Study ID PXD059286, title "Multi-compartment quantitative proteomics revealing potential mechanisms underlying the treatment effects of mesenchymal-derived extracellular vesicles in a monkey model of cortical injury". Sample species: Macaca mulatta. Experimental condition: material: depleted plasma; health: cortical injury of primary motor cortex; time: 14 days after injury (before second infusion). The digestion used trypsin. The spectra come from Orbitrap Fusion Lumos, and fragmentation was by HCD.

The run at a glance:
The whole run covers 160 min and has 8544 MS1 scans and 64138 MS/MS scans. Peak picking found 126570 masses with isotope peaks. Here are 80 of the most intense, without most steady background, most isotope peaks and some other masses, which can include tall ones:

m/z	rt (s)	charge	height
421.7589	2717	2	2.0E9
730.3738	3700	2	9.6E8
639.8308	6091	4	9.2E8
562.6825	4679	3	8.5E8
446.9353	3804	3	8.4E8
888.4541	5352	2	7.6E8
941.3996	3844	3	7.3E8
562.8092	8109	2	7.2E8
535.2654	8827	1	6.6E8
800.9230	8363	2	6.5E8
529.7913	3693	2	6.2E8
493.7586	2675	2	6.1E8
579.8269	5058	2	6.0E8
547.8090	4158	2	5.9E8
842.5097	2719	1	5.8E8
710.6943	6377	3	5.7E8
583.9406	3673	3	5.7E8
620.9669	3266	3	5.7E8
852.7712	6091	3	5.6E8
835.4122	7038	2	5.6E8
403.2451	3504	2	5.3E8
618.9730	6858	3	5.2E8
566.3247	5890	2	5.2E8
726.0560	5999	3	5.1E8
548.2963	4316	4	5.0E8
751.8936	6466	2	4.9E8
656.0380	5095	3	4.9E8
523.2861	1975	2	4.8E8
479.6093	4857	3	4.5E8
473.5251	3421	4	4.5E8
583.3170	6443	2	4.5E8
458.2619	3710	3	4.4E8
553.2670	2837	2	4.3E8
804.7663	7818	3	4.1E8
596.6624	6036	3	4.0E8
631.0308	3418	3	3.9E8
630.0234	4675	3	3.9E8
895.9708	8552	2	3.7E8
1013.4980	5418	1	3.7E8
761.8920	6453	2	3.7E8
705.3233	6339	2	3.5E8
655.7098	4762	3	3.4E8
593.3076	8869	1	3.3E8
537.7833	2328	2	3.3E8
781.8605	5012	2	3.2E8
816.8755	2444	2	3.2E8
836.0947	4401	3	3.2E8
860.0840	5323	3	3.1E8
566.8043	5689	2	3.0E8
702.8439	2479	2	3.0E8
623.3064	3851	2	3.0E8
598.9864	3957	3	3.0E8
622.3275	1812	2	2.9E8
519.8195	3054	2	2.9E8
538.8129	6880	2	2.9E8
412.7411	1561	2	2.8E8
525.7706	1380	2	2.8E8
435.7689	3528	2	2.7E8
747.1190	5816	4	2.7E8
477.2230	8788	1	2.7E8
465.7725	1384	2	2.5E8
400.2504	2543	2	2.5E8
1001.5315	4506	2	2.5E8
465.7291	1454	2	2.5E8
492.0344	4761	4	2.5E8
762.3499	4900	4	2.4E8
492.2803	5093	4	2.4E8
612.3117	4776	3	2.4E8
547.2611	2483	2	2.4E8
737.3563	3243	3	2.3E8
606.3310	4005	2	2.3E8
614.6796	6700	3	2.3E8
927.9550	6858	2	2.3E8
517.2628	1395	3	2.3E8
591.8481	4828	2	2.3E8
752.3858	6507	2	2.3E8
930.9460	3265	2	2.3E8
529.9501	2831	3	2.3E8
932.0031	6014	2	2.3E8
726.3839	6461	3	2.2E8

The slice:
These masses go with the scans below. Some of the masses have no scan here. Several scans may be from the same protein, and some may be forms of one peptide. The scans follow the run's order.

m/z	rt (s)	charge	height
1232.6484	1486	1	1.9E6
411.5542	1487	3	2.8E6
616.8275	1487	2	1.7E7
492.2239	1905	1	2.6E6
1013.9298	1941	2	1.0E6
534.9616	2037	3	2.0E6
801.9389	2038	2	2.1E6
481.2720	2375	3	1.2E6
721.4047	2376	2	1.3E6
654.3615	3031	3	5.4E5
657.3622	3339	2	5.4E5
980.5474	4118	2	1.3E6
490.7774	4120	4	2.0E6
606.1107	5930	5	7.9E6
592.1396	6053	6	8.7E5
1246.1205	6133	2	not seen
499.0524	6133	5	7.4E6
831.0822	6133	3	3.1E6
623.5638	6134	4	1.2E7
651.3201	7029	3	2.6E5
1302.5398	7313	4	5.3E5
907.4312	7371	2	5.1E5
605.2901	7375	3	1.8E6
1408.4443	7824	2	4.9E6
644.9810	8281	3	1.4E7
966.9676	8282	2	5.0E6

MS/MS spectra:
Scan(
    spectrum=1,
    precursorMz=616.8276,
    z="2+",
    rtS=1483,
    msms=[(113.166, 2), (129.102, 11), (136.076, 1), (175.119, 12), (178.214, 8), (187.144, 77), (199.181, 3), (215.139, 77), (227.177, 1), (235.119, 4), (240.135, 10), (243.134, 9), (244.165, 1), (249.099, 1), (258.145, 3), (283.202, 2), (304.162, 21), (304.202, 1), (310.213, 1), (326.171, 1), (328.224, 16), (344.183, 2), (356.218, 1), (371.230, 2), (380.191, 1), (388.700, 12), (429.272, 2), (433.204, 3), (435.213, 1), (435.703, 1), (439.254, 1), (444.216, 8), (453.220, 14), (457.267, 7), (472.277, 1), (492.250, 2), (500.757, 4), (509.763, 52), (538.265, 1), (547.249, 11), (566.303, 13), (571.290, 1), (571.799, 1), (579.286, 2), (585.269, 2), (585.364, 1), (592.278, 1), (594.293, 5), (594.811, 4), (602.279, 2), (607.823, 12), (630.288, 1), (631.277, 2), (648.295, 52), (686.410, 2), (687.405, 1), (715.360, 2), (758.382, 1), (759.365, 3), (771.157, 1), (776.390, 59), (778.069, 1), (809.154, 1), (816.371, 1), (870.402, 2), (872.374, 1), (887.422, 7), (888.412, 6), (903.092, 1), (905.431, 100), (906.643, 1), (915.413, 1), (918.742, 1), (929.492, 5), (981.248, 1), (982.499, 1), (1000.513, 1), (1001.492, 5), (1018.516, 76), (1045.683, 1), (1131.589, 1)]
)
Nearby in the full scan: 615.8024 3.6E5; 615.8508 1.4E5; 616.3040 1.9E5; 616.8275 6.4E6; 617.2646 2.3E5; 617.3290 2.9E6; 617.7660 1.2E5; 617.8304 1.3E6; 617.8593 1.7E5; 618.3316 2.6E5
Matched peaks: 175.119 -> y1, 304.162 -> y2, 433.204 -> y3, 547.249 -> y4, 648.295 -> y5, 776.390 -> y6, 388.700 -> y6++, 905.431 -> y7, 453.220 -> y7++, 1018.516 -> y8, 509.763 -> y8++, 566.303 -> y9++, 215.139 -> b2, 328.224 -> b3, 457.267 -> b4, 585.364 -> b5, 686.410 -> b6, 929.492 -> b8, 630.288 -> y5-H2O, 758.382 -> y6-H2O, 759.365 -> y6-NH3, 887.422 -> y7-H2O, 888.412 -> y7-NH3, 444.216 -> y7-H2O++, 1000.513 -> y8-H2O, 1001.492 -> y8-NH3, 500.757 -> y8-H2O++, 310.213 -> b3-H2O, 439.254 -> b4-H2O, 187.144 -> a2, 429.272 -> a4, 607.823 -> precursor-H2O++, 199.181 -> internal-LI-CO, 227.177 -> internal-LI, 240.135 -> internal-EK-H2O, 243.134 -> internal-IE, 258.145 -> internal-EK, 356.218 -> internal-LIE, 371.230 -> internal-IEK, 472.277 -> internal-IEKT
ID: TLIEKTNEER (prob. 99%)
Protein: Clusterin (CLU, A0A5F7ZJ02)

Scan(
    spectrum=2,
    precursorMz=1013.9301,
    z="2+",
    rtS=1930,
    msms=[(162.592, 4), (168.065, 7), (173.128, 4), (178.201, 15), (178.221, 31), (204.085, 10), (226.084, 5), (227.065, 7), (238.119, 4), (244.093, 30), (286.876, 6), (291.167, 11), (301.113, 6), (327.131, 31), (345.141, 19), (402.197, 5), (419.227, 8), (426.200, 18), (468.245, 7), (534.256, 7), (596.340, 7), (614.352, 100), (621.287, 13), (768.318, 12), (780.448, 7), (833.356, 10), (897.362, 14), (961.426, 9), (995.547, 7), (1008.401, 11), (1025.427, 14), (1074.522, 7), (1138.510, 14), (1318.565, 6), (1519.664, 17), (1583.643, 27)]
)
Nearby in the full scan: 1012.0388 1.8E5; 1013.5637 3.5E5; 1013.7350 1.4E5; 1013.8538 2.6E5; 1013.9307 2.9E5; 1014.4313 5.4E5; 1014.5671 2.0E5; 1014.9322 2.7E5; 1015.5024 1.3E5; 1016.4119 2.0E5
Matched peaks: 291.167 -> y3, 419.227 -> y4, 534.256 -> y5, 621.287 -> y6, 768.318 -> y7, 897.362 -> y8, 1025.427 -> y9, 1138.510 -> y10, 1583.643 -> y14, 244.093 -> b2, 345.141 -> b3, 402.197 -> y4-NH3, 961.426 -> y9-CH4SO, 1008.401 -> y9-NH3, 1519.664 -> y14-CH4SO, 833.356 -> y15-NH3++, 226.084 -> b2-H2O, 227.065 -> b2-NH3, 327.131 -> b3-H2O, 426.200 -> b4-H2O, 301.113 -> internal-DQG
ID: DQTVSDNELQEM[Oxidation]SDQGSK (prob. 99%)
Protein: Clusterin (CLU, A0A5F7ZJ02)

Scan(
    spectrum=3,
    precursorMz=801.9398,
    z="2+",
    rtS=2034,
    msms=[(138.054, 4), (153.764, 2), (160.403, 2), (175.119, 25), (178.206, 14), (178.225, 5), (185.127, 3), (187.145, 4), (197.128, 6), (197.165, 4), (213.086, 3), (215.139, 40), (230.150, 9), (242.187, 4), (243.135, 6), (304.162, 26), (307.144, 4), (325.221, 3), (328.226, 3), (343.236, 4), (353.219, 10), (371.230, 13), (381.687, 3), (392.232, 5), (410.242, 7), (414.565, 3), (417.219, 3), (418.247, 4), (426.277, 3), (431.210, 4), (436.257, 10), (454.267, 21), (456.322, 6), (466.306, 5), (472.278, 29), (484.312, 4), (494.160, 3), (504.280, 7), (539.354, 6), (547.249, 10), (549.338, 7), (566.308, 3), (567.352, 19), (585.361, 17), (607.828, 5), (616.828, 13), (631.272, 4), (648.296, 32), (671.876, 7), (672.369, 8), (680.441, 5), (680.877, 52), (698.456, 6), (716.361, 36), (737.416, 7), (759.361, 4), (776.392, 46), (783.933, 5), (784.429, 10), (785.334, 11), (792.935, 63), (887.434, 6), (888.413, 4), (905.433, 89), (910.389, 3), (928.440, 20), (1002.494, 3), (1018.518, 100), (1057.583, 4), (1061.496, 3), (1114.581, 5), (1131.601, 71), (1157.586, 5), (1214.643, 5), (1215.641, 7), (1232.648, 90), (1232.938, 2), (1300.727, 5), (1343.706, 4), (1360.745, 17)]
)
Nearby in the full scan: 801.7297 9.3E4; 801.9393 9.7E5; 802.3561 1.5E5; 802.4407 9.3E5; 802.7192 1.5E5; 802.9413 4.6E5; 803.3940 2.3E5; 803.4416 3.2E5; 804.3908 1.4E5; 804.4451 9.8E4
Relative to scan 1, the neutral mass is about 370.22 Da heavier. Shared peaks include that scan's y1, y2, y4, y5, y6, y7, y8 and y9++. Moved by the same mass: that scan's b2 to 585.361 (b5 here).
Matched peaks: 175.119 -> y1, 304.162 -> y2, 547.249 -> y4, 648.296 -> y5, 776.392 -> y6, 905.433 -> y7, 1018.518 -> y8, 1131.601 -> y9, 566.308 -> y9++, 1232.648 -> y10, 616.828 -> y10++, 1360.745 -> y11, 680.877 -> y11++, 737.416 -> y12++, 243.135 -> b2, 371.230 -> b3, 472.278 -> b4, 585.361 -> b5, 631.272 -> y5-NH3, 759.361 -> y6-NH3, 888.413 -> y7-NH3, 1114.581 -> y9-NH3, 1214.643 -> y10-H2O, 607.828 -> y10-H2O++, 671.876 -> y11-H2O++, 672.369 -> y11-NH3++, 353.219 -> b3-H2O, 454.267 -> b4-H2O, 567.352 -> b5-H2O, 680.441 -> b6-H2O, 215.139 -> a2, 343.236 -> a3, 792.935 -> precursor-H2O++, 230.150 -> internal-KT, 242.187 -> internal-IK, 328.226 -> internal-TLI, 456.322 -> internal-IKTL, 484.312 -> internal-LIEK, 1215.641 -> y10-H2O M+1
ID: EIKTLIEKTNEER (prob. 99%)
Protein: Clusterin (CLU, A0A5F7ZJ02)

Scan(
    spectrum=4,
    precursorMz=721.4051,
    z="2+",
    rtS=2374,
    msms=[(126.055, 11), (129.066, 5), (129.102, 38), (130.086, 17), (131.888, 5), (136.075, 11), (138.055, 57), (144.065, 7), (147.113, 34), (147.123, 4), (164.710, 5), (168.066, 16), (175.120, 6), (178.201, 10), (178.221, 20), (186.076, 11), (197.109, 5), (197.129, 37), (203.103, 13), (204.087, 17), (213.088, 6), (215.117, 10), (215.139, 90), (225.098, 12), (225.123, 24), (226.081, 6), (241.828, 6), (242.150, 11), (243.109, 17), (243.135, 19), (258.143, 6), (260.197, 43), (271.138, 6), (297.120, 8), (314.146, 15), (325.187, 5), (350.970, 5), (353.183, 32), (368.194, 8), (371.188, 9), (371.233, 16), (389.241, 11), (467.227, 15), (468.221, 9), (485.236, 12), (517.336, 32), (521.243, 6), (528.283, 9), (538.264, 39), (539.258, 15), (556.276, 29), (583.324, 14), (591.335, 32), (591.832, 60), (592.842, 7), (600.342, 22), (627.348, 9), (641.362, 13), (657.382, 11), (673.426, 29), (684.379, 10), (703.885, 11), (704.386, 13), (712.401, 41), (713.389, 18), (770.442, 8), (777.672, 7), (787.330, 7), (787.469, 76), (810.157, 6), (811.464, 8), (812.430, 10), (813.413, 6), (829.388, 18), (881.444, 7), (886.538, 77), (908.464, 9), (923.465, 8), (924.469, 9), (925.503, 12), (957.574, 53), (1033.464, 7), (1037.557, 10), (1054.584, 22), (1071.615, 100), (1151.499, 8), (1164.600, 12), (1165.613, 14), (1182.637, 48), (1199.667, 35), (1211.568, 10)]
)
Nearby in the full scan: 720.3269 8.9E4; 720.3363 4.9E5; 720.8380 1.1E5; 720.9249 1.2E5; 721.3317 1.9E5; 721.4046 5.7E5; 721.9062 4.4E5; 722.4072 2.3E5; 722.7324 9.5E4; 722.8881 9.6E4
Matched peaks: 147.113 -> y1, 260.197 -> y2, 389.241 -> y3, 517.336 -> y4, 673.426 -> y6, 787.469 -> y7, 886.538 -> y8, 957.574 -> y9, 1071.615 -> y10, 1199.667 -> y11, 600.342 -> y11++, 243.135 -> b2, 485.236 -> b4, 556.276 -> b5, 129.102 -> y1-H2O, 130.086 -> y1-NH3, 371.233 -> y3-H2O, 770.442 -> y7-NH3, 1054.584 -> y10-NH3, 591.335 -> y11-H2O++, 591.832 -> y11-NH3++, 225.123 -> b2-H2O, 353.183 -> b3-H2O, 467.227 -> b4-H2O, 538.264 -> b5-H2O, 1164.600 -> b11-H2O, 215.139 -> a2, 712.401 -> precursor-H2O++, 242.150 -> internal-IQ, 243.109 -> internal-QN, 271.138 -> internal-VNG, 314.146 -> internal-QNA, 1165.613 -> b11-H2O M+1
ID: EIQNAVNGVKEIK (prob. 99%)
Protein: Clusterin (CLU, A0A5F7ZJ02)

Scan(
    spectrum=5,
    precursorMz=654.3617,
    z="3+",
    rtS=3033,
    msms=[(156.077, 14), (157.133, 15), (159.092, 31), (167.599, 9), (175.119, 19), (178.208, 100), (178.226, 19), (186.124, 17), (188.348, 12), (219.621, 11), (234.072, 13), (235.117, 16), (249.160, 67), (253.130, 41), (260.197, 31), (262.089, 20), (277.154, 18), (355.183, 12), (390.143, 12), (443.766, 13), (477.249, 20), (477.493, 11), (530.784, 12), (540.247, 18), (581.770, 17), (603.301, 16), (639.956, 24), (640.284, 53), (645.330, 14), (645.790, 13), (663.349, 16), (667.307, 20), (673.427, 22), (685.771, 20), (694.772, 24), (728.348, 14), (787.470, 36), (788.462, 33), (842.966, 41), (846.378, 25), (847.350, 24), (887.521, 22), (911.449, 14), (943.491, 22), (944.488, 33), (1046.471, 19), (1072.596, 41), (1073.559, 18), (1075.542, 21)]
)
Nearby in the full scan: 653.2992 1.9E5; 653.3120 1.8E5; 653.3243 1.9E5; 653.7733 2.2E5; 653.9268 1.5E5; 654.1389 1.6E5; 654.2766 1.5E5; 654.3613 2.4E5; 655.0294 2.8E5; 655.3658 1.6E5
Matched peaks: 260.197 -> y2, 673.427 -> y6, 788.462 -> y7, 887.521 -> y8, 1072.596 -> y10, 842.966 -> y15++, 277.154 -> b2, 249.160 -> a2
ID: YLNKEIQNAVN[Deamidated]GVKEIK (prob. 50%) or YLNKEIQN[Deamidated]AVNGVKEIK (prob. 30%)
Protein: Clusterin (CLU, A0A5F7ZJ02), if the peptide is right

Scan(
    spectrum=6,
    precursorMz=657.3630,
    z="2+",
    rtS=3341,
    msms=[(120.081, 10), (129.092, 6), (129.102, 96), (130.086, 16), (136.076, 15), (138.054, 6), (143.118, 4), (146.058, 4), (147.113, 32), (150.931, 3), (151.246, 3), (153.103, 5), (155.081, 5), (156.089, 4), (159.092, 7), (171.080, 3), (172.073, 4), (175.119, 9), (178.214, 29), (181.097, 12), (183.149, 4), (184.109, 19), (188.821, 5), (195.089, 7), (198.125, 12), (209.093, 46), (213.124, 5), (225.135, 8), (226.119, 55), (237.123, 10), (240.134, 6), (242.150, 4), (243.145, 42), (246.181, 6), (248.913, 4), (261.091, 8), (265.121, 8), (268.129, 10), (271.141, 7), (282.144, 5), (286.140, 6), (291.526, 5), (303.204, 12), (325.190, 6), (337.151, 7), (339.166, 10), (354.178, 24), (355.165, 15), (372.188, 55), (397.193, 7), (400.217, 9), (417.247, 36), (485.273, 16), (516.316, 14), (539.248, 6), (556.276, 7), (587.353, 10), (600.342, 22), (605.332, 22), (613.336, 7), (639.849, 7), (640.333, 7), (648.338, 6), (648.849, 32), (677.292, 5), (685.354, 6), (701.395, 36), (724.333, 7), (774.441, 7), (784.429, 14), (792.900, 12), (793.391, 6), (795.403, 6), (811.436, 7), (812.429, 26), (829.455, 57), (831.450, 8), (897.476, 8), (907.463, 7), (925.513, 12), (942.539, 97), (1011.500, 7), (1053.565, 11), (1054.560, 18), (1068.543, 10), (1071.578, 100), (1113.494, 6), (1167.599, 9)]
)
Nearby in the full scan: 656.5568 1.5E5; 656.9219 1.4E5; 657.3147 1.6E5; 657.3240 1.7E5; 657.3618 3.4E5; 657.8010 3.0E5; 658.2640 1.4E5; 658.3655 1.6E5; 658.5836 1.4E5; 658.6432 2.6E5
Matched peaks: 147.113 -> y1, 246.181 -> y2, 303.204 -> y3, 417.247 -> y4, 516.316 -> y5, 587.353 -> y6, 701.395 -> y7, 829.455 -> y8, 942.539 -> y9, 1071.578 -> y10, 600.342 -> y11++, 243.145 -> b2, 372.188 -> b3, 485.273 -> b4, 613.336 -> b5, 897.476 -> b8, 1068.543 -> b10, 129.102 -> y1-H2O, 130.086 -> y1-NH3, 400.217 -> y4-NH3, 812.429 -> y8-NH3, 925.513 -> y9-NH3, 1053.565 -> y10-H2O, 1054.560 -> y10-NH3, 225.135 -> b2-H2O, 226.119 -> b2-NH3, 354.178 -> b3-H2O, 355.165 -> b3-NH3, 648.849 -> precursor-NH3++, 172.073 -> internal-NG, 242.150 -> internal-IQ, 271.141 -> internal-VNG
ID: NKEIQNAVNGVK (prob. 99%)
Protein: Clusterin (CLU, A0A5F7ZJ02)

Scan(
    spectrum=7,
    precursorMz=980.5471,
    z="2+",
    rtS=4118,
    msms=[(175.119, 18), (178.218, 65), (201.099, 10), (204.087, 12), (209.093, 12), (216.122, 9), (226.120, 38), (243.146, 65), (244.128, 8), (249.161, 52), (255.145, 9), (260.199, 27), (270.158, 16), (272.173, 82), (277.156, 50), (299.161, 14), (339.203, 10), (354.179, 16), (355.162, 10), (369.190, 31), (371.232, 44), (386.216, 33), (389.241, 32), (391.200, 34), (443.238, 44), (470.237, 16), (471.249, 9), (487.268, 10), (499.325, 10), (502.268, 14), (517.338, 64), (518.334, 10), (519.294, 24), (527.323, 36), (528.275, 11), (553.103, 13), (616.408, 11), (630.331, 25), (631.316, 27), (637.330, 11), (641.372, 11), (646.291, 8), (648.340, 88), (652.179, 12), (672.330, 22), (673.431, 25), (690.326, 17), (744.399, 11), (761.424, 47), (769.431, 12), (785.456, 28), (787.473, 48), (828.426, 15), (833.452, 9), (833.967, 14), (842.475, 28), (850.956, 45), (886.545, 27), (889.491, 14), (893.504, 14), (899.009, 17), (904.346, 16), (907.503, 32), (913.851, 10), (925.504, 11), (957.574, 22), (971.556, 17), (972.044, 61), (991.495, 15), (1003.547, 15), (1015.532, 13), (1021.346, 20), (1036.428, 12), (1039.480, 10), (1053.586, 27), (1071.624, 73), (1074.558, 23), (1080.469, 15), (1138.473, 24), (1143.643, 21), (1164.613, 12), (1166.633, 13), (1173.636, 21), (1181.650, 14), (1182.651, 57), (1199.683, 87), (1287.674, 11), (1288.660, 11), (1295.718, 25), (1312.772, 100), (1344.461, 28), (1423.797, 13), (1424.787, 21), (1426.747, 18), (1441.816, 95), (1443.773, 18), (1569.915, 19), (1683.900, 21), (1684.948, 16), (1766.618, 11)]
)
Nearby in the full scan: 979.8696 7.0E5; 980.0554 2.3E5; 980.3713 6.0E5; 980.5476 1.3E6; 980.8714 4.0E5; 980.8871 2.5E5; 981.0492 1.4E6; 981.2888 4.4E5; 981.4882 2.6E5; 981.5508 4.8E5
Against scan 4, the neutral mass is about 518.28 Da heavier. Recurring here: scan 4's y3, y4, y6, y7, y8, y9, y10 and y11. Moved by the same mass: that scan's b2 to 761.424 (b6 here), b5 to 1074.558 (b9 here).
Matched peaks: 260.199 -> y2, 389.241 -> y3, 517.338 -> y4, 616.408 -> y5, 673.431 -> y6, 787.473 -> y7, 886.545 -> y8, 957.574 -> y9, 1071.624 -> y10, 1199.683 -> y11, 1312.772 -> y12, 1441.816 -> y13, 1569.915 -> y14, 785.456 -> y14++, 842.475 -> y15++, 899.009 -> y16++, 277.156 -> b2, 391.200 -> b3, 519.294 -> b4, 648.340 -> b5, 761.424 -> b6, 889.491 -> b7, 502.268 -> b8++, 1074.558 -> b9, 1173.636 -> b10, 1287.674 -> b11, 1443.773 -> b13, 850.956 -> b15++, 907.503 -> b16++, 371.232 -> y3-H2O, 499.325 -> y4-H2O, 1182.651 -> y11-NH3, 1423.797 -> y13-H2O, 1424.787 -> y13-NH3, 833.967 -> y15-NH3++, 630.331 -> b5-H2O, 631.316 -> b5-NH3, 744.399 -> b6-NH3, 1426.747 -> b13-NH3, 1683.900 -> b15-NH3, 249.161 -> a2, 971.556 -> precursor-H2O++, 972.044 -> precursor-NH3++, 243.146 -> internal-NK
ID: YLNKEIQNAVNGVKEIK (prob. 99%)
Protein: Clusterin (CLU, A0A5F7ZJ02)

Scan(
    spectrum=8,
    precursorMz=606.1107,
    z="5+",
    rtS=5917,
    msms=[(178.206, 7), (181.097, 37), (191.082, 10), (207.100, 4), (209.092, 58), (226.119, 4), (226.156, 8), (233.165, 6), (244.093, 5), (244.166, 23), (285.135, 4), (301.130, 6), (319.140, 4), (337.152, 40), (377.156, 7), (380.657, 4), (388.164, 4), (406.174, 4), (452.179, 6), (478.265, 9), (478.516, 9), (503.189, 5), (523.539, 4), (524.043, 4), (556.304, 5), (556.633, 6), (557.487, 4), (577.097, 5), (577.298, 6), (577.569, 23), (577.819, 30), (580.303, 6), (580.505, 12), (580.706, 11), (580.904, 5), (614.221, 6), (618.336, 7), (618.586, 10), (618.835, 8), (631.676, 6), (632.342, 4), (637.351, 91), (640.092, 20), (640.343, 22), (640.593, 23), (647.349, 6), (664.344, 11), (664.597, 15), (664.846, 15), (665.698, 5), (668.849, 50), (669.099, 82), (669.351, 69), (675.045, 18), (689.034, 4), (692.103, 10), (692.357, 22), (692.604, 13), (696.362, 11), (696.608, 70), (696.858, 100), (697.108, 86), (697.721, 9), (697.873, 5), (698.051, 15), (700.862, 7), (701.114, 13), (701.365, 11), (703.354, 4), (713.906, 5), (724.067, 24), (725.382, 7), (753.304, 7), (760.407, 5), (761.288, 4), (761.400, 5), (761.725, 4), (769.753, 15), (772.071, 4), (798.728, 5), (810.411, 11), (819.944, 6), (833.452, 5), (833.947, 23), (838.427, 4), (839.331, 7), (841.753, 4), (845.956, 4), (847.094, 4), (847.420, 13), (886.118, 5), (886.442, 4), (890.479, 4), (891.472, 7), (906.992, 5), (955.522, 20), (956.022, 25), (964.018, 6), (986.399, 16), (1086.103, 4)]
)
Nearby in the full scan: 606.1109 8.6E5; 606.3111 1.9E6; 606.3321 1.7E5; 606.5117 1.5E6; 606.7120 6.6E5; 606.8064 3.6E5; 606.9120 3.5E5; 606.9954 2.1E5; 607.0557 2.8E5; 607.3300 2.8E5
Matched peaks: 244.166 -> y2, 906.992 -> y14++, 955.522 -> y15++, 637.351 -> y15+++, 675.045 -> y16+++, 724.067 -> y17+++, 769.753 -> y18+++, 580.303 -> y23^5, 703.354 -> b17+++, 226.156 -> y2-H2O, 209.092 -> b2-H2O, 337.152 -> b3-H2O, 452.179 -> b4-H2O, 839.331 -> b7-H2O, 986.399 -> b8-H2O, 388.164 -> internal-SYH, 503.189 -> internal-DSYH, 580.505 -> y23^5 M+1, 580.706 -> y23^5 M+2, 580.904 -> y23^5 M+3, 956.022 -> y15++ M+1
ID: EPQDSYHFLPFSLPHRRPHFFFPK (prob. 90%)
Protein: Clusterin (CLU, A0A5F7ZJ02)

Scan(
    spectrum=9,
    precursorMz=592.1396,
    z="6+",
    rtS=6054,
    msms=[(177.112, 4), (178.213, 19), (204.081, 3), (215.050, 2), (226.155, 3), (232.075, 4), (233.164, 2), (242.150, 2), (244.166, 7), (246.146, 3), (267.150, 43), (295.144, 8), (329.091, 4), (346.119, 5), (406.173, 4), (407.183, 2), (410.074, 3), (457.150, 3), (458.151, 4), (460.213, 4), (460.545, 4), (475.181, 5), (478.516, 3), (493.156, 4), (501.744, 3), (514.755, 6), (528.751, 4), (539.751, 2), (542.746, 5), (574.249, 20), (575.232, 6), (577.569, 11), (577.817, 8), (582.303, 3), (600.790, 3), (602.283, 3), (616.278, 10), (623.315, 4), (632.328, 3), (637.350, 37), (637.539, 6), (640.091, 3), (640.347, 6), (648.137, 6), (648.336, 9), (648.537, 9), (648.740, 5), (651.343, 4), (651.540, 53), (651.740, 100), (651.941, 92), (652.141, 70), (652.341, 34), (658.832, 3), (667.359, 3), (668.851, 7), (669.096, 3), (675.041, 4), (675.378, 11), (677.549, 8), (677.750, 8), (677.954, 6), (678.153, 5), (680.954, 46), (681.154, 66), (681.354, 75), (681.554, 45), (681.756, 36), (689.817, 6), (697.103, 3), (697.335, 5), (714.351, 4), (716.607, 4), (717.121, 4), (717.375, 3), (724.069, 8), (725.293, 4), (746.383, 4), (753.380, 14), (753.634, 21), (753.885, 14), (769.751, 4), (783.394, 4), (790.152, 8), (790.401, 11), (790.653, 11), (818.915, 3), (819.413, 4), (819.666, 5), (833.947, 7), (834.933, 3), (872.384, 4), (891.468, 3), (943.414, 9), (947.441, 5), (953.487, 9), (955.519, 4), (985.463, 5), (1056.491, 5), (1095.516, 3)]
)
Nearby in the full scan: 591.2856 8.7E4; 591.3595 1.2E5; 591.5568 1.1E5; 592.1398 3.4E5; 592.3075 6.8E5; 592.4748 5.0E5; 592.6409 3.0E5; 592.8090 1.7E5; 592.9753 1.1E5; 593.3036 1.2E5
Relative to scan 8, this peptide measures about 521.28 Da heavier. Recurring here: that scan's y2, y15++, y15+++, y16+++, y17+++ and y18+++.
Matched peaks: 244.166 -> y2, 955.519 -> y15++, 637.350 -> y15+++, 675.041 -> y16+++, 724.069 -> y17+++, 769.751 -> y18+++, 891.468 -> y21+++, 295.144 -> b2, 539.751 -> b9++, 689.817 -> b11++, 460.213 -> b11+++, 985.463 -> b16++, 226.155 -> y2-H2O, 267.150 -> a2, 460.545 -> b11+++ M+1
ID: FFAREPQDSYHFLPFSLPHRRPHFFFPK (prob. 90%)
Protein: Clusterin (CLU, A0A5F7ZJ02)

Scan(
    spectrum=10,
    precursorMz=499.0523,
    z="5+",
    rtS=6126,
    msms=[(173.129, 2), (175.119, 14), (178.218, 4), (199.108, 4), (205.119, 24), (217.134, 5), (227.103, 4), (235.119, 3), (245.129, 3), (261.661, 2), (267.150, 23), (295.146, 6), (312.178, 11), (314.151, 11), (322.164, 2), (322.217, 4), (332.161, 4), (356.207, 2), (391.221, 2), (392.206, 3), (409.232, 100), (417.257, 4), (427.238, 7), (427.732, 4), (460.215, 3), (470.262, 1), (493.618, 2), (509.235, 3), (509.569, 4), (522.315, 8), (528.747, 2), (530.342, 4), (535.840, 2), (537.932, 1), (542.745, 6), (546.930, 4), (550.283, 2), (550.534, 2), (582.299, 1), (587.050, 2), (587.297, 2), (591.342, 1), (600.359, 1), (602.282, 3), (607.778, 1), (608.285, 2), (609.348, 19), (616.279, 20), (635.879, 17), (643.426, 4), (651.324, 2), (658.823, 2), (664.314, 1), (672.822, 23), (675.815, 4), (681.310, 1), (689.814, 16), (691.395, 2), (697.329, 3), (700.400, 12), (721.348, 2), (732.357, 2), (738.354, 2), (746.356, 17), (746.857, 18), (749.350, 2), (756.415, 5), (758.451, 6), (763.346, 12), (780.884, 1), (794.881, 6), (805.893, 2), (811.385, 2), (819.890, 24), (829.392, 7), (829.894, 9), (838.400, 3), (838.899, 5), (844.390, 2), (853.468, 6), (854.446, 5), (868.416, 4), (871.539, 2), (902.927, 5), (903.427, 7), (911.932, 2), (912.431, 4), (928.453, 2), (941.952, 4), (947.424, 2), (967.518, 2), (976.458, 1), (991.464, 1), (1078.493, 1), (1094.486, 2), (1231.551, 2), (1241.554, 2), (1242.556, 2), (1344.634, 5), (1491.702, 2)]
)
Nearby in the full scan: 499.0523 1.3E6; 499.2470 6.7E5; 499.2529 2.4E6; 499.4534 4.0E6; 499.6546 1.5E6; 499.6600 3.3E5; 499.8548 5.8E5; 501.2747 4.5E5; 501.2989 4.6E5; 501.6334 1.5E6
Compared with scan 9, the neutral mass is about 1056.57 Da lighter. The peaks in common include scan 9's b2, b11++ and b11+++. Moved by the same mass, divided by the ion's charge: that scan's y15++ to 427.238 (y7++ here).
Matched peaks: 175.119 -> y1, 312.178 -> y2, 409.232 -> y3, 205.119 -> y3++, 522.315 -> y4, 261.661 -> y4++, 609.348 -> y5, 756.415 -> y6, 853.468 -> y7, 427.238 -> y7++, 295.146 -> b2, 651.324 -> b5, 991.464 -> b8, 1078.493 -> b9, 1241.554 -> b10, 689.814 -> b11++, 460.215 -> b11+++, 763.346 -> b12++, 509.235 -> b12+++, 819.890 -> b13++, 546.930 -> b13+++, 868.416 -> b14++, 941.952 -> b15++, 391.221 -> y3-H2O, 392.206 -> y3-NH3, 591.342 -> y5-H2O, 976.458 -> b16-H2O++, 267.150 -> a2, 199.108 -> internal-EP-CO, 217.134 -> internal-PF-CO, 227.103 -> internal-EP, 235.119 -> internal-PH, 245.129 -> internal-PF, 314.151 -> internal-PFS-H2O, 332.161 -> internal-PFS, 509.569 -> b12+++ M+1, 1242.556 -> b10 M+1
ID: FFAREPQDSYHFLPFSLPHR (prob. 99%)
Protein: Clusterin (CLU, A0A5F7ZJ02)

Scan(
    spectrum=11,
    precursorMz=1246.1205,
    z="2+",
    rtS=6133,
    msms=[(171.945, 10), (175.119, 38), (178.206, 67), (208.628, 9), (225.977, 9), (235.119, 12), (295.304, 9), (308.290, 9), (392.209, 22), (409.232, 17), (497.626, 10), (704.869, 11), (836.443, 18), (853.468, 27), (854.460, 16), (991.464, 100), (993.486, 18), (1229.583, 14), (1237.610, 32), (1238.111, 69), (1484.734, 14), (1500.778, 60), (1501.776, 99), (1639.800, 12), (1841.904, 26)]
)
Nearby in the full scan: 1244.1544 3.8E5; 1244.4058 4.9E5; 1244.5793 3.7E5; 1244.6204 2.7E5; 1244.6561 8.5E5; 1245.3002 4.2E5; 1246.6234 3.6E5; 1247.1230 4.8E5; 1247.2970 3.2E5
The same neutral mass as scan 10, at another charge and at about the same time. Shared peaks include scan 10's b8, y1, y3 and y7.
Matched peaks: 175.119 -> y1, 409.232 -> y3, 853.468 -> y7, 1500.778 -> y12, 991.464 -> b8, 392.209 -> y3-NH3, 836.443 -> y7-NH3, 1237.610 -> precursor-NH3++, 235.119 -> internal-PH, 1238.111 -> precursor-NH3++ M+1, 1501.776 -> y12 M+1
ID: FFAREPQDSYHFLPFSLPHR (prob. 60%)
Protein: Clusterin (CLU, A0A5F7ZJ02), if the peptide is right

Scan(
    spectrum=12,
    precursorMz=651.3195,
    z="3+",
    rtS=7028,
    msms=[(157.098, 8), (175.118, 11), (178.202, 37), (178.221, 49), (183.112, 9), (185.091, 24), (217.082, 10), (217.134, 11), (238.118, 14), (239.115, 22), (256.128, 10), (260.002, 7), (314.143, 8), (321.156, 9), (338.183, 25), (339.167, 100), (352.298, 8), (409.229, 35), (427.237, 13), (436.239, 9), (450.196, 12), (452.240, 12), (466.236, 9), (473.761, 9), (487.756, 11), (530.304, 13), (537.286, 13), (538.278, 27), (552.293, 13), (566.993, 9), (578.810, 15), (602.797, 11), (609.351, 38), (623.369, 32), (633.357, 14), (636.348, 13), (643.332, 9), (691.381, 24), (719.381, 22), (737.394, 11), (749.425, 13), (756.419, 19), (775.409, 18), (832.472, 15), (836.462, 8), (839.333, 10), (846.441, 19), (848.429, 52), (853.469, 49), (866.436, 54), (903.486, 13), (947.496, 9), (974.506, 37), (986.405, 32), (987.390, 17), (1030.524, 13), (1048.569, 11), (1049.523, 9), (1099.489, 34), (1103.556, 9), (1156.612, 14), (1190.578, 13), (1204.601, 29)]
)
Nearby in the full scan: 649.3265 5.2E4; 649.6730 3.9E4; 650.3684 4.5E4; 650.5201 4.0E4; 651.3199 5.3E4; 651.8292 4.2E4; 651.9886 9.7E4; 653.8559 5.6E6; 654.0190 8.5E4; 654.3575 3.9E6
Matched peaks: 175.118 -> y1, 409.229 -> y3, 609.351 -> y5, 756.419 -> y6, 853.469 -> y7, 427.237 -> y7++, 839.333 -> b7, 986.405 -> b8, 1099.489 -> b9
ID: [Glu->pyro-Glu]-EPQDSYHFLPFSLPHR (prob. 30%)
Protein: Clusterin (CLU, A0A5F7ZJ02), if the peptide is right

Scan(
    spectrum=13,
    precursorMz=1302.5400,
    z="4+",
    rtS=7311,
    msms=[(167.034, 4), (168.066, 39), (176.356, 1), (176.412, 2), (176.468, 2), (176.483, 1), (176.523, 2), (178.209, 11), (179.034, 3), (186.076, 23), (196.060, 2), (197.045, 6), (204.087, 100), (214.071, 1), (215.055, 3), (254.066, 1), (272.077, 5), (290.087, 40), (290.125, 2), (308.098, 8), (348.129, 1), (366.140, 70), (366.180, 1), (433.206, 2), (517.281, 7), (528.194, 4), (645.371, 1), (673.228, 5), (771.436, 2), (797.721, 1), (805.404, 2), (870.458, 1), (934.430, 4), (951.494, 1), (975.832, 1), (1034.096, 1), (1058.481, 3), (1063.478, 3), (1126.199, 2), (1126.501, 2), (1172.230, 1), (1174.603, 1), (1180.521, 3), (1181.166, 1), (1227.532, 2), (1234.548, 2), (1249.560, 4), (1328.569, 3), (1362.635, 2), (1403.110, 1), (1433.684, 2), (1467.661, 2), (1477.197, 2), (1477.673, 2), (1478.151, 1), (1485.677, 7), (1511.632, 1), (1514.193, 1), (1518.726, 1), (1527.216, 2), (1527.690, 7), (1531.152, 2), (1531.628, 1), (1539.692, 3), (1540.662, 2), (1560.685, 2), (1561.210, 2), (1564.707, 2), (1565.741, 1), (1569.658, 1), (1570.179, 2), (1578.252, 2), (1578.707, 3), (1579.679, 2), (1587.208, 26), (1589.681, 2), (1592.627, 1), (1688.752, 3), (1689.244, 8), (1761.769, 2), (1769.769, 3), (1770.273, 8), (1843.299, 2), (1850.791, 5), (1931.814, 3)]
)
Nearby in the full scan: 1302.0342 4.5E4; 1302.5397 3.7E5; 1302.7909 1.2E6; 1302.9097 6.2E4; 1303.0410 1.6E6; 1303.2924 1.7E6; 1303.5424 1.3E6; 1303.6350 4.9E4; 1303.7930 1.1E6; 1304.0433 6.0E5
Matched peaks: 517.281 -> y4, 645.371 -> y5, 805.404 -> y6, 934.430 -> y7, 1063.478 -> y8, 1249.560 -> y9, 1362.635 -> y10, 1433.684 -> y11, 1564.707 -> y12, 771.436 -> b7, 1227.532 -> b20++, 168.066 -> oxonium HexNAc-2H2O, 186.076 -> oxonium HexNAc-H2O, 204.087 -> oxonium HexNAc, 290.087 -> oxonium NeuGc-H2O, 308.098 -> oxonium NeuGc, 366.140 -> oxonium HexHexNAc, 528.194 -> oxonium Hex2HexNAc, 1058.481 -> Y1+++, 1126.199 -> Y2+++, 1485.677 -> Y0++, 1587.208 -> Y1++, 1688.752 -> Y2++, 1769.769 -> Y3++, 1850.791 -> Y4++, 1931.814 -> Y5++, 1689.244 -> Y2++ M+1, 1770.273 -> Y3++ M+1
ID: LKEFPGVC[Carbamidomethyl]N[Glycan:HexNAc4Hex5NeuGc2]ETMMALWEEC[Carbamidomethyl]KPC[Carbamidomethyl]LK (prob. 90%)
Protein: Clusterin (CLU, A0A5F7ZJ02)

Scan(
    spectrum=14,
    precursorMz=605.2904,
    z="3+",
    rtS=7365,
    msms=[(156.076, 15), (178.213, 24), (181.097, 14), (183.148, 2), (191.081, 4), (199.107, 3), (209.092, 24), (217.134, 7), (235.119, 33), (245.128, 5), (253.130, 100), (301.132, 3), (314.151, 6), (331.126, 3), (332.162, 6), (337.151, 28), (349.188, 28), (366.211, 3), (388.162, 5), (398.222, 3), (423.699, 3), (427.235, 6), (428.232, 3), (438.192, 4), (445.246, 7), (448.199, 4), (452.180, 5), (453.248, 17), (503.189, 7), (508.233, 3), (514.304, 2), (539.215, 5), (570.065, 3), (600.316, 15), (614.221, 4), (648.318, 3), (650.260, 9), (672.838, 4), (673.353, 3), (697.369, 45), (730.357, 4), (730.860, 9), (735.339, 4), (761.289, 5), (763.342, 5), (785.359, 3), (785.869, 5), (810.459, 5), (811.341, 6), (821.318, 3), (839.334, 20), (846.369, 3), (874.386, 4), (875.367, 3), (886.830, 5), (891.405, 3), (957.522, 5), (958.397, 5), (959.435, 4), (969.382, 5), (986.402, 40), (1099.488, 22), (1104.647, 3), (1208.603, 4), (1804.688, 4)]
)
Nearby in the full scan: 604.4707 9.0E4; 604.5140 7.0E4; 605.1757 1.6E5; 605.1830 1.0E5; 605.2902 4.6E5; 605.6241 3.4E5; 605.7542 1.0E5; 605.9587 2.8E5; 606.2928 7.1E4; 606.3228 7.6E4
Matched peaks: 156.076 -> y1, 253.130 -> y2, 366.211 -> y3, 453.248 -> y4, 600.316 -> y5, 697.369 -> y6, 349.188 -> y6++, 810.459 -> y7, 957.522 -> y8, 672.838 -> y11++, 730.357 -> y12++, 235.119 -> y2-H2O, 785.869 -> y13-NH3++, 209.092 -> b2-H2O, 337.151 -> b3-H2O, 452.180 -> b4-H2O, 539.215 -> b5-H2O, 839.334 -> b7-H2O, 986.402 -> b8-H2O, 1099.488 -> b9-H2O, 199.107 -> a2, 217.134 -> internal-PF-CO, 245.128 -> internal-PF, 301.132 -> internal-YH, 314.151 -> internal-PFS-H2O, 331.126 -> internal-QDS, 332.162 -> internal-PFS, 388.162 -> internal-SYH, 398.222 -> internal-HFL, 445.246 -> internal-LPFS, 448.199 -> internal-YHF, 503.189 -> internal-DSYH
ID: EPQDSYHFLPFSLPH (prob. 99%)
Protein: Clusterin (CLU, A0A5F7ZJ02)

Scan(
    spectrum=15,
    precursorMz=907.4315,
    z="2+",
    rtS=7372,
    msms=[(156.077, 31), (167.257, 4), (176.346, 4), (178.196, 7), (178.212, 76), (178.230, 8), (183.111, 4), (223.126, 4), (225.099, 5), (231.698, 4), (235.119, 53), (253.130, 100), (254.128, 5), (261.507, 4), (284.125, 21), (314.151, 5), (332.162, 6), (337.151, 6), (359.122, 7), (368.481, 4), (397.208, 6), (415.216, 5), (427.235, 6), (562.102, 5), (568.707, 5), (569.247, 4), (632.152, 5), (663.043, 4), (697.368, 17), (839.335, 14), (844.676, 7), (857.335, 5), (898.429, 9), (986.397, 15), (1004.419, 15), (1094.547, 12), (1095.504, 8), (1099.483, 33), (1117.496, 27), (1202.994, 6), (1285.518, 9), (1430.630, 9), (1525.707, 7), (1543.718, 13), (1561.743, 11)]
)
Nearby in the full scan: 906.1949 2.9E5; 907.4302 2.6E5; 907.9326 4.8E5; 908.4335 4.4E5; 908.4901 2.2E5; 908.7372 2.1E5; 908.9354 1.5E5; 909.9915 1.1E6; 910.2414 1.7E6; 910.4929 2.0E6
Same neutral mass as scan 14, at another charge and at about the same time. Recurring here: that scan's y1, y2 and y6.
Matched peaks: 156.077 -> y1, 253.130 -> y2, 697.368 -> y6, 857.335 -> b7, 1004.419 -> b8, 1117.496 -> b9, 1561.743 -> b13, 235.119 -> y2-H2O, 337.151 -> b3-H2O, 839.335 -> b7-H2O, 986.397 -> b8-H2O, 1099.483 -> b9-H2O, 1430.630 -> b12-H2O, 1543.718 -> b13-H2O, 898.429 -> precursor-H2O++, 314.151 -> internal-PFS-H2O, 332.162 -> internal-PFS
ID: EPQDSYHFLPFSLPH (prob. 90%)
Protein: Clusterin (CLU, A0A5F7ZJ02)

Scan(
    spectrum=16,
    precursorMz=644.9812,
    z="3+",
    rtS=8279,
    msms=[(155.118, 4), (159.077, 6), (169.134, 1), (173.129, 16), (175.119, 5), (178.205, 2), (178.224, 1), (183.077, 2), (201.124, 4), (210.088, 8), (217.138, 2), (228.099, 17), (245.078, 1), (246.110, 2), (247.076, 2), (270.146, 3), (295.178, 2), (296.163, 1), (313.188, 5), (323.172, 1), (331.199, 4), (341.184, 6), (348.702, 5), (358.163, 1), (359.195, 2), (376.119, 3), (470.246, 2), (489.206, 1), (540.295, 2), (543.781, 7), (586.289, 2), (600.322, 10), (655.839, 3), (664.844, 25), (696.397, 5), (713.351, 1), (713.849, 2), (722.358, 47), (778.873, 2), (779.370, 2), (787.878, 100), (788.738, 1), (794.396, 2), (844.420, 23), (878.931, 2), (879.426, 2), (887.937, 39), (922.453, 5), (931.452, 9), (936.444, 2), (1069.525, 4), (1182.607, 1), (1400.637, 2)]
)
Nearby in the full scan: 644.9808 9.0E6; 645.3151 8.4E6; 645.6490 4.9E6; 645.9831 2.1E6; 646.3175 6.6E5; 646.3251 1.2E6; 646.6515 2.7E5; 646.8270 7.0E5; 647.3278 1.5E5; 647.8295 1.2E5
Matched peaks: 175.119 -> y1, 540.295 -> y4, 696.397 -> y5, 348.702 -> y5++, 470.246 -> y7++, 543.781 -> y8++, 600.322 -> y9++, 664.844 -> y10++, 722.358 -> y11++, 787.878 -> y12++, 844.420 -> y13++, 887.937 -> y14++, 931.452 -> y15++, 159.077 -> b2, 246.110 -> b3, 359.195 -> b4, 794.396 -> y6-NH3, 922.453 -> y7-NH3, 1069.525 -> y8-NH3, 1182.607 -> y9-NH3, 655.839 -> y10-H2O++, 713.351 -> y11-H2O++, 713.849 -> y11-NH3++, 778.873 -> y12-H2O++, 779.370 -> y12-NH3++, 878.931 -> y14-H2O++, 879.426 -> y14-NH3++, 228.099 -> b3-H2O, 341.184 -> b4-H2O, 331.199 -> a4, 173.129 -> internal-SI-CO, 201.124 -> internal-SI, 245.078 -> internal-DE, 247.076 -> internal-MD, 358.163 -> internal-DEL, 376.119 -> internal-MDE, 489.206 -> internal-IMDE
ID: ASSIMDELFQDRFFAR (prob. 99%)
Protein: Clusterin (CLU, A0A5F7ZJ02)

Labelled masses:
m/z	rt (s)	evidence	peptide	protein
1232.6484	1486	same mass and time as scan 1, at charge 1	TLIEKTNEER	CLU
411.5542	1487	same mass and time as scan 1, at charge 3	TLIEKTNEER	CLU
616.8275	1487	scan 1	TLIEKTNEER	CLU
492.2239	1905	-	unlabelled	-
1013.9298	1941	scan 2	DQTVSDNELQEM[Oxidation]SDQGSK	CLU
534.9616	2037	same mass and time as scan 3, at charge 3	EIKTLIEKTNEER	CLU
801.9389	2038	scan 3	EIKTLIEKTNEER	CLU
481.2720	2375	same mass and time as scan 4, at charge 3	EIQNAVNGVKEIK	CLU
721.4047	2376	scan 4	EIQNAVNGVKEIK	CLU
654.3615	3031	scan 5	YLNKEIQNAVN[Deamidated]GVKEIK (only a guess)	CLU, if the peptide is right
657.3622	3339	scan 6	NKEIQNAVNGVK	CLU
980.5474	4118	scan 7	YLNKEIQNAVNGVKEIK	CLU
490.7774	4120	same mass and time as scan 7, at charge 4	YLNKEIQNAVNGVKEIK	CLU
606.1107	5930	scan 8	EPQDSYHFLPFSLPHRRPHFFFPK	CLU
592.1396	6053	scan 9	FFAREPQDSYHFLPFSLPHRRPHFFFPK	CLU
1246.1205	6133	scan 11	FFAREPQDSYHFLPFSLPHR (uncertain)	CLU, if the peptide is right
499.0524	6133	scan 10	FFAREPQDSYHFLPFSLPHR	CLU
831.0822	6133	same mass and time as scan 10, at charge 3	FFAREPQDSYHFLPFSLPHR	CLU
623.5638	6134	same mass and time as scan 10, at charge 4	FFAREPQDSYHFLPFSLPHR	CLU
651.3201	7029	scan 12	[Glu->pyro-Glu]-EPQDSYHFLPFSLPHR (only a guess)	CLU, if the peptide is right
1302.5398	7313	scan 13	LKEFPGVC[Carbamidomethyl]N[Glycan:HexNAc4Hex5NeuGc2]ETMMALWEEC[Carbamidomethyl]KPC[Carbamidomethyl]LK	CLU
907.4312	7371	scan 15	EPQDSYHFLPFSLPH	CLU
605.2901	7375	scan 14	EPQDSYHFLPFSLPH	CLU
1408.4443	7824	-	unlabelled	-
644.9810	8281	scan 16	ASSIMDELFQDRFFAR	CLU
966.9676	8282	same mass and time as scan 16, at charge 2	ASSIMDELFQDRFFAR	CLU

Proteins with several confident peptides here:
- Scans 1, 2, 3, 4, 6, 7, 8, 9, 10, 13, 14, 15 and 16: 12 peptides of Clusterin (CLU, A0A5F7ZJ02). These scans cover residues 63-107, 135-158 and 223-262 of its 489 residues. Scans 5, 11 and 12 may belong here too.